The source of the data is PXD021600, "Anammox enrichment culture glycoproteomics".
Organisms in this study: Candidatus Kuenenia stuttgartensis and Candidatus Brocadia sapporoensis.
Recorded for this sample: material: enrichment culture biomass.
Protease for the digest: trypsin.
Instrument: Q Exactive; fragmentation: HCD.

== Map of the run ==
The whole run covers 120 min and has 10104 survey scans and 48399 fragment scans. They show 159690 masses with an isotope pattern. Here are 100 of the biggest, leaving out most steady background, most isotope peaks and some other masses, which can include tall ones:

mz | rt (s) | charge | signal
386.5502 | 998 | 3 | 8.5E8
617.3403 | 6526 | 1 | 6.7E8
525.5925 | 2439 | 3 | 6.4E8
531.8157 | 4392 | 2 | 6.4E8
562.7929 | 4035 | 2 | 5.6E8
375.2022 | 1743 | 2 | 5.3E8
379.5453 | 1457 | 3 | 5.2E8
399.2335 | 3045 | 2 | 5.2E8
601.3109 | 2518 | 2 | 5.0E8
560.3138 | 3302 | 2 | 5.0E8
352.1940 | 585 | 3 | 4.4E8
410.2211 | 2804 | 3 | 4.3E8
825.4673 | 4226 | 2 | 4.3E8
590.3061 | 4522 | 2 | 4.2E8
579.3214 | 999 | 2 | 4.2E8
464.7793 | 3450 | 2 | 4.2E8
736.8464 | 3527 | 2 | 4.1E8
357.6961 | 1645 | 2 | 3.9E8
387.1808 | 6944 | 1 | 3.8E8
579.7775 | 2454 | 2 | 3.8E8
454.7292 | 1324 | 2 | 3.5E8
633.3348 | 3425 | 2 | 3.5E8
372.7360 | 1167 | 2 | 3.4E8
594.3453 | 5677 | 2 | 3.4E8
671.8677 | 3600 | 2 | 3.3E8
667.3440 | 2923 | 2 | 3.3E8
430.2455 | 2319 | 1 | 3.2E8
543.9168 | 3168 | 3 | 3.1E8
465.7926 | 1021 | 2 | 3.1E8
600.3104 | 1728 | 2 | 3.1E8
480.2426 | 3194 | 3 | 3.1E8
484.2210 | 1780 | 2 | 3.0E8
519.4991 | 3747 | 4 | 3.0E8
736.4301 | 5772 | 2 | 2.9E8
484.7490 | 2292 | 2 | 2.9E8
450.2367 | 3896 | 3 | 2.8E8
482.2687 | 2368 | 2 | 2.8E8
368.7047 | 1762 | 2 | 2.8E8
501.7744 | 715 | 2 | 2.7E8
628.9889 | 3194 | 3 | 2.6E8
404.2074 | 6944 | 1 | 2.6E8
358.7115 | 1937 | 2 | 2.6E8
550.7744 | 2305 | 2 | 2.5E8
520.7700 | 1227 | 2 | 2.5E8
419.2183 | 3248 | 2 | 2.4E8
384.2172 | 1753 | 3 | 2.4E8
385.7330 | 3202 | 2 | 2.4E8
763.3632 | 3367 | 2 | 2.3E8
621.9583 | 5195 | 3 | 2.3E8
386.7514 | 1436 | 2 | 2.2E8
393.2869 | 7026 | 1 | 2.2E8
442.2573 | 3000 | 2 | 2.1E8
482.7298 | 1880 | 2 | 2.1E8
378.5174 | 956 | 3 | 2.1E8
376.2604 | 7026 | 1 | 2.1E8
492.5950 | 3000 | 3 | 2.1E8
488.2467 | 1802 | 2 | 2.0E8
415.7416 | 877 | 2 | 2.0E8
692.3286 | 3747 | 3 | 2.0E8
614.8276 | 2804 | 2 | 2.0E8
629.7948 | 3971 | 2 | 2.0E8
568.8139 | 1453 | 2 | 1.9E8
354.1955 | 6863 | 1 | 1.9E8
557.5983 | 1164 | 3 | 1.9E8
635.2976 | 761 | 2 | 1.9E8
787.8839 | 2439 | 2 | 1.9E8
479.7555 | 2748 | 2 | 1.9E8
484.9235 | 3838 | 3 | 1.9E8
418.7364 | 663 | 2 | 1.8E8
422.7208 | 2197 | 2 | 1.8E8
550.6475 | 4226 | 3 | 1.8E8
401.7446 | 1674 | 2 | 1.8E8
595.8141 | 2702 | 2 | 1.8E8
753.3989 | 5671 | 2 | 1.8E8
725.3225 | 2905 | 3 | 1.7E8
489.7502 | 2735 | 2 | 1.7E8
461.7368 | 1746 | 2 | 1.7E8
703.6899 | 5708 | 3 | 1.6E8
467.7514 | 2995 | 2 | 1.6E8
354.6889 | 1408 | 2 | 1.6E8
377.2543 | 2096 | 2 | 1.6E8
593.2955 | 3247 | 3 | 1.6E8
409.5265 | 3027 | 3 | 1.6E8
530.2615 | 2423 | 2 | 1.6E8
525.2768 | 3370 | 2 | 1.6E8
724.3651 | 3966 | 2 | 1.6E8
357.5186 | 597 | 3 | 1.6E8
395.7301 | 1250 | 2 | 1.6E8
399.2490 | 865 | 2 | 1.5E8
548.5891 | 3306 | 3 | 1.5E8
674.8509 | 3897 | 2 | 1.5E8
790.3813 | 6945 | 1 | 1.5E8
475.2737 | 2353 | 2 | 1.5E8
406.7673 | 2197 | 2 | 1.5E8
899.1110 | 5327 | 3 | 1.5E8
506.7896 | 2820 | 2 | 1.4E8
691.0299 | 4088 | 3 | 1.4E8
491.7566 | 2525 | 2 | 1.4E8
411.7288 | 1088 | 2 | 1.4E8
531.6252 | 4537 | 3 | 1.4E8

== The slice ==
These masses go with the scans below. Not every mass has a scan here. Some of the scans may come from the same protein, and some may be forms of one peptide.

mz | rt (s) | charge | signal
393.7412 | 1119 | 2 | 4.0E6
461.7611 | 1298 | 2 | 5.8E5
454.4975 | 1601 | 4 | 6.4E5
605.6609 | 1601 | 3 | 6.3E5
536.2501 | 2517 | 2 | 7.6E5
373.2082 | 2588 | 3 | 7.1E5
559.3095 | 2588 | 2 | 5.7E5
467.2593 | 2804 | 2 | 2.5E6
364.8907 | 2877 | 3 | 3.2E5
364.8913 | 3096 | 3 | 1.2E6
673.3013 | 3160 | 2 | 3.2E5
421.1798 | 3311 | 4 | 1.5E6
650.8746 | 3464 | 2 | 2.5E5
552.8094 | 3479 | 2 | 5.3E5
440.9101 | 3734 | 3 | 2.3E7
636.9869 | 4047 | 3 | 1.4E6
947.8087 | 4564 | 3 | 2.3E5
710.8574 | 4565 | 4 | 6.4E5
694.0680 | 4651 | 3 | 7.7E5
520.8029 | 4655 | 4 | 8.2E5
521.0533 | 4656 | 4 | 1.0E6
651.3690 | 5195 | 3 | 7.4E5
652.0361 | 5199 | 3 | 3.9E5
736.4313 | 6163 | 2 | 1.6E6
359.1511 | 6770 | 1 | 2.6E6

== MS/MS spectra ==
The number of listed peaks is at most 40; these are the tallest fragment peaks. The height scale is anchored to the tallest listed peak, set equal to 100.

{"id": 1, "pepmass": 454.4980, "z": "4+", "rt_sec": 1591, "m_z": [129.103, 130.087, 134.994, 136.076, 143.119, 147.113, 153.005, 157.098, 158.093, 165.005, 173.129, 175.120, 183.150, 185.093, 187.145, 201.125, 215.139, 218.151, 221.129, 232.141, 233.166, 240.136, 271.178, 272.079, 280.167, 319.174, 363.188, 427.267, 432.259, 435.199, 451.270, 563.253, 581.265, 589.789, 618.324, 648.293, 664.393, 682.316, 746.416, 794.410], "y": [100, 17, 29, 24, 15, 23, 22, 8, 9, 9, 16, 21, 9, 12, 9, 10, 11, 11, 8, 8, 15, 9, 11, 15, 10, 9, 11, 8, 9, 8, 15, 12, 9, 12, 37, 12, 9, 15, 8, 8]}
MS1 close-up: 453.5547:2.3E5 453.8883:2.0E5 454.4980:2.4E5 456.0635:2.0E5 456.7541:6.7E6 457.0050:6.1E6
Suggested sequence: IKGQPLTSDEKGEISGR [confident]
Protein: Uncharacterized protein (KsCSTR_12350, Q1PY78, Kuenenia stuttgartiensis)
Peak annotations: 158.093 y1-NH3; 175.120 y1; 232.141 y2; 319.174 y3; 427.267 b4; 432.259 y4; 589.789 y11++; 618.324 y6; 746.416 y7

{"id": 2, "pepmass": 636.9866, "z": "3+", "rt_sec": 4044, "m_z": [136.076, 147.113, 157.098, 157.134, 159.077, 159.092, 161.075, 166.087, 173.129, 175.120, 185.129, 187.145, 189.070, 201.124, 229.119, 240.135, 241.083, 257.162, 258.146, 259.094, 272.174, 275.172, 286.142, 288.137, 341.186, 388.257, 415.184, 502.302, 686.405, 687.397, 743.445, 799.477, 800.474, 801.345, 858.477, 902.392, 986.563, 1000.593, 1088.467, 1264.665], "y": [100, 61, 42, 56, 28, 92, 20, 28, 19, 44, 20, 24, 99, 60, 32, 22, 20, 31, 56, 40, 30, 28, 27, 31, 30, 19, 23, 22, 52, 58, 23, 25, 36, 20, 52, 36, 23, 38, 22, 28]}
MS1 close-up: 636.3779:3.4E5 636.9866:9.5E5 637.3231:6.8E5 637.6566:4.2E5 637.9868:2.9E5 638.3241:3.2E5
Suggested sequence: MGVEEVDYKDIQNLQK [confident]
Protein: Small ribosomal subunit protein bS18 (rpsR, Q1Q7I5, Kuenenia stuttgartiensis)
Peak annotations: 136.076 imm(Y); 147.113 y1; 161.075 a2; 189.070 b2; 257.162 y2-H2O; 258.146 y2-NH3; 275.172 y2; 286.142 internal GVE; 288.137 b3; 388.257 y3; 415.184 internal GVEE; 502.302 y4; 743.445 y6; 858.477 y7; 986.563 y8; 1264.665 y10

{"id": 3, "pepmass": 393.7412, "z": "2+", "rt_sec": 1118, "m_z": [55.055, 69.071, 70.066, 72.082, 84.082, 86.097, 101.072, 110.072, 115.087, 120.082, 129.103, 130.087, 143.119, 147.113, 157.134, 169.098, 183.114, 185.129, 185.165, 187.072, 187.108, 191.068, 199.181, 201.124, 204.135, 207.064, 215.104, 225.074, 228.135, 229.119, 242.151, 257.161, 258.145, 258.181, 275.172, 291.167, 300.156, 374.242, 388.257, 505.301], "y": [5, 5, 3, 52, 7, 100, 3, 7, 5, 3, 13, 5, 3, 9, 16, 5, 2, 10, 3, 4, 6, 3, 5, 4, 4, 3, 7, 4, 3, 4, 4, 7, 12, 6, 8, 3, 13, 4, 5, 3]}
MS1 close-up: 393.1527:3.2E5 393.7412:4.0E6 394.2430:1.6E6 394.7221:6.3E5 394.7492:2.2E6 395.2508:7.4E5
Suggested sequence: unidentified

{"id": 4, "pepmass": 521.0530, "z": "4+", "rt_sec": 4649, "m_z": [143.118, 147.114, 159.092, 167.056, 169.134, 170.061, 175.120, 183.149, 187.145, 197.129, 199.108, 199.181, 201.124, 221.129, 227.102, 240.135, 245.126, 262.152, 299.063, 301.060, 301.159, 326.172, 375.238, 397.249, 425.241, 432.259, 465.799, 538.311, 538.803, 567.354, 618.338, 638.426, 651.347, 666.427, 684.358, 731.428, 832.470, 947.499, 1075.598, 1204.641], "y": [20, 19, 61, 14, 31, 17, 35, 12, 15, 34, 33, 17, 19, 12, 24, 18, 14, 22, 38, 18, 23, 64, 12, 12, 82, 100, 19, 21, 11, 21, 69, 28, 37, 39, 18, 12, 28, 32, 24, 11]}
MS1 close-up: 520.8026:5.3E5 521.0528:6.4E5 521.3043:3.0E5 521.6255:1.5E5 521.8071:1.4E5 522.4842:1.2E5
Suggested sequence: KIPVEVIPEKDTLWGLSR via the M+1 peak [confident]
Protein: pEK499-p136 HEPN domain-containing protein (KsCSTR_02480, Q1PY73, Kuenenia stuttgartiensis)
Peak annotations: 159.092 imm(W); 169.134 internal PV-CO; 175.120 y1; 197.129 internal PV; 199.108 internal PE-CO; 201.124 internal LS; 227.102 internal PE; 245.126 y2-NH3; 262.152 y2; 301.159 y5-NH3++; 326.172 internal PVE; 375.238 y3; 425.241 internal PVEV; 432.259 y4; 567.354 b5; 618.338 y5; 638.426 a6; 651.347 y11++; 666.427 b6; 684.358 internal PEKDTL; 731.428 y6; 832.470 y7; 947.499 y8; 1075.598 y9; 1204.641 y10

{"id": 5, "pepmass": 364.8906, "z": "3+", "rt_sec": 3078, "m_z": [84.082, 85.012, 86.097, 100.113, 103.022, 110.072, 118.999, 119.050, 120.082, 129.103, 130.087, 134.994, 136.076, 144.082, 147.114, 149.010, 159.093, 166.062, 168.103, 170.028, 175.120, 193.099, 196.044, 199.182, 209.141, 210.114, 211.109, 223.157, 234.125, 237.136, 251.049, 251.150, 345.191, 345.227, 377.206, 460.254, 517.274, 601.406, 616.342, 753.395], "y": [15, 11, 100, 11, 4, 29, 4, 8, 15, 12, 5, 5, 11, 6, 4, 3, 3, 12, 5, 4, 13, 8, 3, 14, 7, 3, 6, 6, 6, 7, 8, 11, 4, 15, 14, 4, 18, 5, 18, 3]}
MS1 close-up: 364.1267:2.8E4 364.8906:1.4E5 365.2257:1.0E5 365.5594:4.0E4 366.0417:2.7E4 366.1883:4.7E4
Suggested sequence: LIIHVGN(+0.98)GLR [confident]
Protein: Putative cytochrome c6 (Soluble cytochrome f, cytochrome c553) (petJ, Q1Q7J0, Kuenenia stuttgartiensis)
Peak annotations: 86.097 imm(L/I); 110.072 imm(H); 175.120 y1; 199.182 a2; 209.141 internal HV-CO; 223.157 internal IH-CO; 237.136 internal HV; 251.150 internal IH; 345.227 y3; 377.206 y7++; 460.254 y4; 517.274 y5; 616.342 y6; 753.395 y7

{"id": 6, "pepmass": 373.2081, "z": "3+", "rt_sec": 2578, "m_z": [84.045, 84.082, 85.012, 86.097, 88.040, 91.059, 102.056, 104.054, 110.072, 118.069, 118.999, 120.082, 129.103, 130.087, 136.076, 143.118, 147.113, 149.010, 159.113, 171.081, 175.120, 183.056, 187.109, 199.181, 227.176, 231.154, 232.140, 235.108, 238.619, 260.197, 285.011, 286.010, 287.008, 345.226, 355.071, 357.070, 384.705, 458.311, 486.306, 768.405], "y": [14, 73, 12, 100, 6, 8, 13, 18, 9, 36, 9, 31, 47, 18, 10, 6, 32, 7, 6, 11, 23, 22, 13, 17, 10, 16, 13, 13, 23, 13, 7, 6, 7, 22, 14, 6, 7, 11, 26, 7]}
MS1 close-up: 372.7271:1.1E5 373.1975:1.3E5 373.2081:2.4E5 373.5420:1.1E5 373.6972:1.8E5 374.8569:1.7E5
Suggested sequence: KIDDGMLIGR [probable]
Protein: Uncharacterized protein (KsCSTR_12350, Q1PY78, Kuenenia stuttgartiensis)
Peak annotations: 84.082 imm(K-NH3); 86.097 imm(L/I); 88.040 imm(D); 104.054 imm(M); 175.120 y1; 232.140 y2; 345.226 y3; 458.311 y4

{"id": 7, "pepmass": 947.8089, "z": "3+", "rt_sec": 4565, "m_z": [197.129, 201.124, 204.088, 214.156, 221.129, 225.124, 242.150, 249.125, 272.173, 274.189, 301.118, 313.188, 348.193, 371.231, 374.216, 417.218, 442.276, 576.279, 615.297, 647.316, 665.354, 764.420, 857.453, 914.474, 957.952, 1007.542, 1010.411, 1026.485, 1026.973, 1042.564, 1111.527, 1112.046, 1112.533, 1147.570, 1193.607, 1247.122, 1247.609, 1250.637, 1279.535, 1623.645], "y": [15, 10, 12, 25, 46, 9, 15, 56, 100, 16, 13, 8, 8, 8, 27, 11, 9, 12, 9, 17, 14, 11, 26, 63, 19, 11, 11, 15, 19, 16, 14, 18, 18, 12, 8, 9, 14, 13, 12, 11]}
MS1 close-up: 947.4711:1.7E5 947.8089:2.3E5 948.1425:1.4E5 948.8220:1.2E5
Suggested sequence: TFVSLAGIHGAEGWDQEKGPIASDAQR via the M+1 peak [probable]
Protein: Porin (KsCSTR_39380, Q1PUL0, Kuenenia stuttgartiensis)
Peak annotations: 201.124 internal SL; 221.129 a2; 242.150 internal LAG; 249.125 b2; 348.193 b3; 371.231 internal VSLA; 374.216 y3; 417.218 b4-H2O; 576.279 y5; 647.316 y6; 857.453 y8; 914.474 y9; 957.952 y18++; 1026.485 y19++; 1042.564 y10; 1111.527 y21++; 1247.122 y24++

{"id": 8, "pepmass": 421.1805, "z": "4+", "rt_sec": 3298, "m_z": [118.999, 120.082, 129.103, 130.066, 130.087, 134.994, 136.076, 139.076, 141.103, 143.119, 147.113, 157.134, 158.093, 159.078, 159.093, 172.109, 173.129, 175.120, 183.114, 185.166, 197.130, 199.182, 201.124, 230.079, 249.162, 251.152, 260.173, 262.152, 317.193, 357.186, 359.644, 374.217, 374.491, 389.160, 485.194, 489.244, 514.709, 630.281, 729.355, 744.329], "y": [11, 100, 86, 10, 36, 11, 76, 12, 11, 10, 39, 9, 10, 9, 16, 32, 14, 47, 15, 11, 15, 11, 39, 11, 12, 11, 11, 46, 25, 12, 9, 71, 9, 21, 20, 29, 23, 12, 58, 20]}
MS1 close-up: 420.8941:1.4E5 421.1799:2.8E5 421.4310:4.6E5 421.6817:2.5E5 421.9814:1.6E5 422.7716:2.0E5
Suggested sequence: unidentified

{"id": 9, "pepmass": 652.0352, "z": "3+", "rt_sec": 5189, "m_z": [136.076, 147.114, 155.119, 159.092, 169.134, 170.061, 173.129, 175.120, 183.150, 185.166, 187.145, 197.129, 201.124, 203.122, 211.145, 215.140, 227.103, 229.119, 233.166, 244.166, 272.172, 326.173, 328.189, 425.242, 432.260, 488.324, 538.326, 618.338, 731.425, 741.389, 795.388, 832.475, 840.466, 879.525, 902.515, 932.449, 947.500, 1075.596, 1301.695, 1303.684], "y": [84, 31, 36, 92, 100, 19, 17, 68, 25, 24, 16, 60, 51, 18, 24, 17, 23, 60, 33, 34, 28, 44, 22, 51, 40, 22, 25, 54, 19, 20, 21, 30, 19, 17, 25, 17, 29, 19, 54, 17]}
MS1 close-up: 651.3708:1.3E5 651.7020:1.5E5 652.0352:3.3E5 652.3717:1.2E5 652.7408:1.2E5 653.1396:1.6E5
Suggested sequence: IPVEVIPEKDTLWGLSR via the M+2 peak [confident]
Protein: pEK499-p136 HEPN domain-containing protein (KsCSTR_02480, Q1PY73, Kuenenia stuttgartiensis)
Peak annotations: 159.092 imm(W); 175.120 y1; 183.150 a2; 211.145 b2; 326.173 internal PVE; 328.189 internal VEV; 425.242 internal PVEV; 432.260 y4; 538.326 b5; 618.338 y5; 731.425 y6; 832.475 y7; 947.500 y8; 1075.596 y9; 1301.695 y11

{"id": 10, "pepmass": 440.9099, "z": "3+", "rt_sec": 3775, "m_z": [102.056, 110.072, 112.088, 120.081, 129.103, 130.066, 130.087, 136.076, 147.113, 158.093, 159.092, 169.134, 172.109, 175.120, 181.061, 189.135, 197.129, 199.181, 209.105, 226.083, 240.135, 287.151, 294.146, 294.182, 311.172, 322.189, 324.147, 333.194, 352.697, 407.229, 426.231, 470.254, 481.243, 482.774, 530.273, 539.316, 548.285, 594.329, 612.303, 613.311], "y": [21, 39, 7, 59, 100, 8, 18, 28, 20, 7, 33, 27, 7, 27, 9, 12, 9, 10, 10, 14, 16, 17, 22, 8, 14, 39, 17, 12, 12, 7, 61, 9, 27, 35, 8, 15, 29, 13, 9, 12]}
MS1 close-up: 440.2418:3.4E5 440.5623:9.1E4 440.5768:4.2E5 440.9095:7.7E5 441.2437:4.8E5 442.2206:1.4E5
Suggested sequence: ENLLFRPEFR [confident]
Protein: Porin (KsCSTR_39380, Q1PUL0, Kuenenia stuttgartiensis)
Peak annotations: 102.056 a1; 112.088 imm(R-NH3); 120.081 imm(F); 158.093 y1-NH3; 175.120 y1; 226.083 b2-H2O; 322.189 y2; 352.697 y5++; 426.231 y6++; 482.774 y7++; 530.273 y4-H2O; 539.316 y8++; 548.285 y4

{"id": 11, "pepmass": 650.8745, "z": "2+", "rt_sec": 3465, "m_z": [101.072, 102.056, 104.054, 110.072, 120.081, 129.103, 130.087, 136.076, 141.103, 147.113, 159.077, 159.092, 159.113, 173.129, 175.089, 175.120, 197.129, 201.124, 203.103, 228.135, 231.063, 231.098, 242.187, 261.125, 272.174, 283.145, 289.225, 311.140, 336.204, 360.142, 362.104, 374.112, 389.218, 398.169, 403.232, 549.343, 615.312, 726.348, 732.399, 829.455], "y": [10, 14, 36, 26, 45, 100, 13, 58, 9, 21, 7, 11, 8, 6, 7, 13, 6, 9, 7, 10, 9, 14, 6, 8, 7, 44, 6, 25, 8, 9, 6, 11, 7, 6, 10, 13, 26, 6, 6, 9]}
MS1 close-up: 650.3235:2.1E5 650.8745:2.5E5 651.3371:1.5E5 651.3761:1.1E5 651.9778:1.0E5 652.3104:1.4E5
Suggested sequence: LKDEEIVDLVK [possible]
Protein: Putative cytochrome c6 (Soluble cytochrome f, cytochrome c553) (petJ, Q1Q7J0, Kuenenia stuttgartiensis), if the peptide is right
Peak annotations: 102.056 imm(E); 129.103 y1-H2O; 130.087 y1-NH3; 147.113 y1; 242.187 b2

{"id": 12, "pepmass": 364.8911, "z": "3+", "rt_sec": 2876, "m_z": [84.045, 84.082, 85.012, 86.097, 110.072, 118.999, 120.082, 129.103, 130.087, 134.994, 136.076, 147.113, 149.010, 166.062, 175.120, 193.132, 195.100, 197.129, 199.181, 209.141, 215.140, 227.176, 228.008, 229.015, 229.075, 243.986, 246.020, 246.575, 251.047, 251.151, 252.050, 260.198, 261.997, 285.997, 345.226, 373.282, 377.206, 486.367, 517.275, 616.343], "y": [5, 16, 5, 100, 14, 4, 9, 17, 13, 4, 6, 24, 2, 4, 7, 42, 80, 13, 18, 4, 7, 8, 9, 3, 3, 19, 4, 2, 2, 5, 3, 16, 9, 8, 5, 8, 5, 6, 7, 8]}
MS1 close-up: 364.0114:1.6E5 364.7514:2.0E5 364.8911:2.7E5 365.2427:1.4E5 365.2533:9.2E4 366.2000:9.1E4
Same precursor as scan 5, but 3 min earlier. Shared peaks include scan 5's y1, y3, y5, y6 and y7++.
Suggested sequence: LIIHVGN(+0.98)GLR [probable]
Protein: Putative cytochrome c6 (Soluble cytochrome f, cytochrome c553) (petJ, Q1Q7J0, Kuenenia stuttgartiensis)
Peak annotations: 86.097 imm(L/I); 110.072 imm(H); 175.120 y1; 199.181 a2; 227.176 b2; 345.226 y3; 377.206 y7++; 517.275 y5; 616.343 y6

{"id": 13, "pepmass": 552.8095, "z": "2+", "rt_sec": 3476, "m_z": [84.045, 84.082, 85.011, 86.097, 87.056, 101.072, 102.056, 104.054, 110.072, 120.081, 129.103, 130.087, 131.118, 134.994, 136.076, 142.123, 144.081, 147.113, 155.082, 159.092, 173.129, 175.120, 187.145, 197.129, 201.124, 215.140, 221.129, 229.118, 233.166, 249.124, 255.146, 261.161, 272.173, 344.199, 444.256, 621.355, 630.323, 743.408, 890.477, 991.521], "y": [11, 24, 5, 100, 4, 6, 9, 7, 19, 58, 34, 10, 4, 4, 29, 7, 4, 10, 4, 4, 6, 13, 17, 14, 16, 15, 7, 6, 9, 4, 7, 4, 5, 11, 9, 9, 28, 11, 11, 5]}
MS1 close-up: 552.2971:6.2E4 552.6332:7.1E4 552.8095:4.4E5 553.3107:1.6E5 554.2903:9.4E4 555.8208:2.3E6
Suggested sequence: ITFLGEATPR [confident]
Protein: Porin (KsCSTR_39380, Q1PUL0, Kuenenia stuttgartiensis)
Peak annotations: 84.045 imm(E-H2O); 86.097 imm(L/I); 102.056 imm(E); 120.081 imm(F); 175.120 y1; 187.145 a2; 197.129 b2-H2O; 215.140 b2; 221.129 internal TF-CO; 233.166 internal FL-CO; 249.124 internal TF; 255.146 y2-NH3; 261.161 internal FL; 272.173 y2; 344.199 b3-H2O; 444.256 y4; 630.323 y6; 743.408 y7; 890.477 y8; 991.521 y9

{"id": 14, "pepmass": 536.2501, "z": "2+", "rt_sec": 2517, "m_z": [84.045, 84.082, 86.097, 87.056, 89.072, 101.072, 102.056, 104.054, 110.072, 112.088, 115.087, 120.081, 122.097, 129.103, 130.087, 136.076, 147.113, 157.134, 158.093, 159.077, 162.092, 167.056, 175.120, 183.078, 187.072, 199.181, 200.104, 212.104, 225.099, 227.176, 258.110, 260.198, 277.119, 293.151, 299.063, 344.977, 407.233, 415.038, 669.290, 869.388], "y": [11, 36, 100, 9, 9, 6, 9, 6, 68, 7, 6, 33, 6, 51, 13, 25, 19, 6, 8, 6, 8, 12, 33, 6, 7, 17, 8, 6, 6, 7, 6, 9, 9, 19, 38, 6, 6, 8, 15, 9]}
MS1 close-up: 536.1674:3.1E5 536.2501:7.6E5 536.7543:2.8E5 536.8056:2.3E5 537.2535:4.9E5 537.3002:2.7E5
Suggested sequence: none found

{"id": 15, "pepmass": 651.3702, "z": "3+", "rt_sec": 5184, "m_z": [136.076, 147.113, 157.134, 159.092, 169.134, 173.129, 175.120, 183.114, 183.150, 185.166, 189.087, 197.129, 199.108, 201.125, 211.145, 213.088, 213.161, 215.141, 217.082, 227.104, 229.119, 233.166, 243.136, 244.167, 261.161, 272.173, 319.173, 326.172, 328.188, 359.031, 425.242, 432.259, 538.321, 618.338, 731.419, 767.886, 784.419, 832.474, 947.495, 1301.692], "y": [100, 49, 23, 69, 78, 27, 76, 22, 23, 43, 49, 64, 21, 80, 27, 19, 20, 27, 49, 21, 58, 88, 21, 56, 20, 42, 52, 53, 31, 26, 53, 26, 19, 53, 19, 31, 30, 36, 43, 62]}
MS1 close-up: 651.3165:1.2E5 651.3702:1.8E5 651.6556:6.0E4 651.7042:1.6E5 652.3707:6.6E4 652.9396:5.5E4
Suggested sequence: IPVEVIPEKDTLWGLSR [confident]
Protein: pEK499-p136 HEPN domain-containing protein (KsCSTR_02480, Q1PY73, Kuenenia stuttgartiensis)
Peak annotations: 159.092 imm(W); 175.120 y1; 183.150 a2; 211.145 b2; 326.172 internal PVE; 328.188 internal VEV; 425.242 internal PVEV; 432.259 y4; 538.321 b5; 618.338 y5; 731.419 y6; 832.474 y7; 947.495 y8; 1301.692 y11

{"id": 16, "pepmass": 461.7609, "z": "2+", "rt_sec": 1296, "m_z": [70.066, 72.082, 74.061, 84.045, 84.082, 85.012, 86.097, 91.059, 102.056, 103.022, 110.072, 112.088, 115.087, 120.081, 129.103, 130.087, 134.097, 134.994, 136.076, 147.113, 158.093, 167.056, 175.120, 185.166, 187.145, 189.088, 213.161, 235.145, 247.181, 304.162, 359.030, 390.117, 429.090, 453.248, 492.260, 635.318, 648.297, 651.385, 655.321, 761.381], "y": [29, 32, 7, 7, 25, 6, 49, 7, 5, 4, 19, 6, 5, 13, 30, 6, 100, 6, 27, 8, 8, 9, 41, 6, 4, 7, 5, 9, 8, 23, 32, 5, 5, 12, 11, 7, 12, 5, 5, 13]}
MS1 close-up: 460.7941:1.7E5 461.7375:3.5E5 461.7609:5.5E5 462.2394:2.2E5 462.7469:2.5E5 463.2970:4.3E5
Suggested sequence: RDYTVLR [probable]
Protein: Uncharacterized protein (KsCSTR_12350, Q1PY78, Kuenenia stuttgartiensis)
Peak annotations: 72.082 imm(V); 74.061 imm(T); 86.097 imm(L/I); 112.088 imm(R-NH3); 136.076 imm(Y); 158.093 y1-NH3; 175.120 y1; 453.248 parent-NH3++; 635.318 b5; 651.385 y5

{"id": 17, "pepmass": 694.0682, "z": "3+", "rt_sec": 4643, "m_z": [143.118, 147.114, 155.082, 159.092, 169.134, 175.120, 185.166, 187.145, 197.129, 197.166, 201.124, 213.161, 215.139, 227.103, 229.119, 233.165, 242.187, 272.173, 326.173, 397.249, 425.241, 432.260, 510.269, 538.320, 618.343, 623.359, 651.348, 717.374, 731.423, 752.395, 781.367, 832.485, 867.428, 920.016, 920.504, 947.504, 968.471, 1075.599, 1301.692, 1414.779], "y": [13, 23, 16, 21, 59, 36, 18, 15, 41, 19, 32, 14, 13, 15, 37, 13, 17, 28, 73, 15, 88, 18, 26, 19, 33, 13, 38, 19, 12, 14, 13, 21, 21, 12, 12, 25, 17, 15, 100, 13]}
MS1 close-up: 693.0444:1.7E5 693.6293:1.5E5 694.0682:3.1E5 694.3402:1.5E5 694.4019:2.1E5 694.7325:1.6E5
Relative to scan 15, the neutral mass is about 128.09 Da heavier. The peaks in common include that scan's y1, y4, y5, y6, y7, y8 and y11.
Suggested sequence: KIPVEVIPEKDTLWGLSR [confident]
Protein: pEK499-p136 HEPN domain-containing protein (KsCSTR_02480, Q1PY73, Kuenenia stuttgartiensis)
Peak annotations: 159.092 imm(W); 175.120 y1; 242.187 b2; 326.173 internal PVE; 425.241 internal PVEV; 432.260 y4; 618.343 y5; 651.348 y11++; 731.423 y6; 832.485 y7; 920.016 y16++; 947.504 y8; 1075.599 y9; 1301.692 y11; 1414.779 y12

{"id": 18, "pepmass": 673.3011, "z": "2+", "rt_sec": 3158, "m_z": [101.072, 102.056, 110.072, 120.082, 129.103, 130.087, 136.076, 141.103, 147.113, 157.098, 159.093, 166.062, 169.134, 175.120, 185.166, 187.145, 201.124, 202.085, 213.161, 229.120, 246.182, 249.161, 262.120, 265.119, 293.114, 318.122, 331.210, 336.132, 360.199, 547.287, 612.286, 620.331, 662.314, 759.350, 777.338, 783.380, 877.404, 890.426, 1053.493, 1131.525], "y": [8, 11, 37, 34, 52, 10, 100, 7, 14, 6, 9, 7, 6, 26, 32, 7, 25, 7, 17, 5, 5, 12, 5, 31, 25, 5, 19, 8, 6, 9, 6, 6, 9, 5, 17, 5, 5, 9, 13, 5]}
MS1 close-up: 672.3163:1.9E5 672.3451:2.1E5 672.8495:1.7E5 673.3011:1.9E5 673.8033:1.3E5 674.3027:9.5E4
Suggested sequence: YEYLDDTDGVR [confident]
Protein: Porin (KsCSTR_39380, Q1PUL0, Kuenenia stuttgartiensis)
Peak annotations: 102.056 imm(E); 129.103 internal GV-CO; 136.076 imm(Y); 157.098 internal GV; 175.120 y1; 201.124 internal LD-CO; 229.120 internal LD; 265.119 a2; 293.114 b2; 331.210 y3; 547.287 y5; 662.314 y6; 777.338 y7; 890.426 y8; 1053.493 y9

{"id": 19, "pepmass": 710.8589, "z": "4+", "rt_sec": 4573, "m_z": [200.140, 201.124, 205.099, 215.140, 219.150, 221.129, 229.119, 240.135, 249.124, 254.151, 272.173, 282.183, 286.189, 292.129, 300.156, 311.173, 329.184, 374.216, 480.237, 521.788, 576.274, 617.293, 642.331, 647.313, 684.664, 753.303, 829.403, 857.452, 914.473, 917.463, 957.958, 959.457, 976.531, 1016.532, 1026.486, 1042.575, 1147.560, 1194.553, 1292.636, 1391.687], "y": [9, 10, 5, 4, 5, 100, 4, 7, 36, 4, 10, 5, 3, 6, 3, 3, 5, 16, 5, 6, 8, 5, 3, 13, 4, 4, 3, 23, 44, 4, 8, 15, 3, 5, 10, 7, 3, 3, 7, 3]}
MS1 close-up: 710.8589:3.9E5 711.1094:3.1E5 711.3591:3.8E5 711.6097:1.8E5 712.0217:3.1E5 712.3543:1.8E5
Suggested sequence: TFVSLAGIHGAEGWDQEKGPIASDAQR [probable]
Protein: Porin (KsCSTR_39380, Q1PUL0, Kuenenia stuttgartiensis)
Peak annotations: 201.124 internal SL; 221.129 a2; 249.124 b2; 282.183 internal PIA; 329.184 internal SLAG; 374.216 y3; 521.788 y10++; 576.274 y5; 647.313 y6; 684.664 y19+++; 829.403 y15++; 857.452 y8; 914.473 y9; 957.958 y18++; 1026.486 y19++; 1042.575 y10

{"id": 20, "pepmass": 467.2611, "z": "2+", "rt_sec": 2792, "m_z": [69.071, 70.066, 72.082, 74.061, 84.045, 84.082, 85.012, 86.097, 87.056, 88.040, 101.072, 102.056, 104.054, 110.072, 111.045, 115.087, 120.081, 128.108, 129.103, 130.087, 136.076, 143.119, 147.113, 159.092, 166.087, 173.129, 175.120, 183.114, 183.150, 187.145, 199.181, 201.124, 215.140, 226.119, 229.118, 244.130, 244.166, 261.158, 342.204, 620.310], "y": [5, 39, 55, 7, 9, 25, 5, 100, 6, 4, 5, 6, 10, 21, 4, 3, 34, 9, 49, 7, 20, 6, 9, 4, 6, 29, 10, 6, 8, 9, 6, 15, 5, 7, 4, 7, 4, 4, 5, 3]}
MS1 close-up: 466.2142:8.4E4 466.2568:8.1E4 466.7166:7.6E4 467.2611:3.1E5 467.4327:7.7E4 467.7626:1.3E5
Suggested sequence: VTILDMNK [confident]
Protein: YNCE-like beta-propeller domain-containing protein (BIY37_13100, A0A1V6LWI7, Candidatus Brocadia)
Peak annotations: 72.082 imm(V); 74.061 imm(T); 84.082 imm(K-NH3); 86.097 imm(L/I); 87.056 imm(N); 88.040 imm(D); 104.054 imm(M); 129.103 y1-H2O; 130.087 y1-NH3; 147.113 y1; 173.129 a2; 183.114 b2-H2O; 187.145 internal TI-CO; 201.124 b2; 215.140 internal TI; 229.118 internal LD; 244.130 y2-NH3; 261.158 y2; 342.204 internal ILD; 620.310 y5

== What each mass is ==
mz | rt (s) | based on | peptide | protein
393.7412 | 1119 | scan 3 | unassigned | -
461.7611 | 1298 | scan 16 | RDYTVLR | Uncharacterized protein (Q1PY78)
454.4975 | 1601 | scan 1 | IKGQPLTSDEKGEISGR | Uncharacterized protein (Q1PY78)
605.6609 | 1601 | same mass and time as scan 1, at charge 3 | IKGQPLTSDEKGEISGR | Uncharacterized protein (Q1PY78)
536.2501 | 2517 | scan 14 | unassigned | -
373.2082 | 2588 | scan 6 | KIDDGMLIGR | Uncharacterized protein (Q1PY78)
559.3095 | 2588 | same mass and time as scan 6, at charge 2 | KIDDGMLIGR | Uncharacterized protein (Q1PY78)
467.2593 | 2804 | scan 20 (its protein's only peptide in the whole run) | VTILDMNK | YNCE-like beta-propeller domain-containing protein (A0A1V6LWI7) (rests on one peptide)
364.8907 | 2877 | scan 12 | LIIHVGN(+0.98)GLR | petJ
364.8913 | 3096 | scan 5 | LIIHVGN(+0.98)GLR | petJ
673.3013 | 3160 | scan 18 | YEYLDDTDGVR | Porin (Q1PUL0)
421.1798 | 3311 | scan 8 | unassigned | -
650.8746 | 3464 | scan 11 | LKDEEIVDLVK (uncertain) | petJ, if the peptide is right
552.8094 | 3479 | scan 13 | ITFLGEATPR | Porin (Q1PUL0)
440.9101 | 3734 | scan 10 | ENLLFRPEFR | Porin (Q1PUL0)
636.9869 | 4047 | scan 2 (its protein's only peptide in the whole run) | MGVEEVDYKDIQNLQK | rpsR (rests on one peptide)
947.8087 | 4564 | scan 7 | TFVSLAGIHGAEGWDQEKGPIASDAQR via the M+1 peak | Porin (Q1PUL0)
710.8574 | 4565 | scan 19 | TFVSLAGIHGAEGWDQEKGPIASDAQR | Porin (Q1PUL0)
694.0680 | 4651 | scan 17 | KIPVEVIPEKDTLWGLSR | pEK499-p136 HEPN domain-containing protein (Q1PY73)
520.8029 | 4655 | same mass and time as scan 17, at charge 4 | KIPVEVIPEKDTLWGLSR | pEK499-p136 HEPN domain-containing protein (Q1PY73)
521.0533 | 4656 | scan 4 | KIPVEVIPEKDTLWGLSR via the M+1 peak | pEK499-p136 HEPN domain-containing protein (Q1PY73)
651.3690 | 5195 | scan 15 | IPVEVIPEKDTLWGLSR | pEK499-p136 HEPN domain-containing protein (Q1PY73)
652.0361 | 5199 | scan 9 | IPVEVIPEKDTLWGLSR via the M+2 peak | pEK499-p136 HEPN domain-containing protein (Q1PY73)
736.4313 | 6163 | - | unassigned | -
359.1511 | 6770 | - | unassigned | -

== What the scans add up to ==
- Scans 1, 6 and 16: 3 peptides of Uncharacterized protein (KsCSTR_12350, Q1PY78, Kuenenia stuttgartiensis). These scans cover residues 88-94, 223-232 and 256-272 of its 284 residues.
- Scans 4, 9, 15 and 17: 2 peptides of pEK499-p136 HEPN domain-containing protein (KsCSTR_02480, Q1PY73, Kuenenia stuttgartiensis). These scans cover residues 48-65 of its 139 residues.
- Scans 7, 10, 13, 18 and 19: 4 peptides of Porin (KsCSTR_39380, Q1PUL0, Kuenenia stuttgartiensis). These scans cover residues 137-146, 260-286, 360-370 and 389-398 of its 422 residues.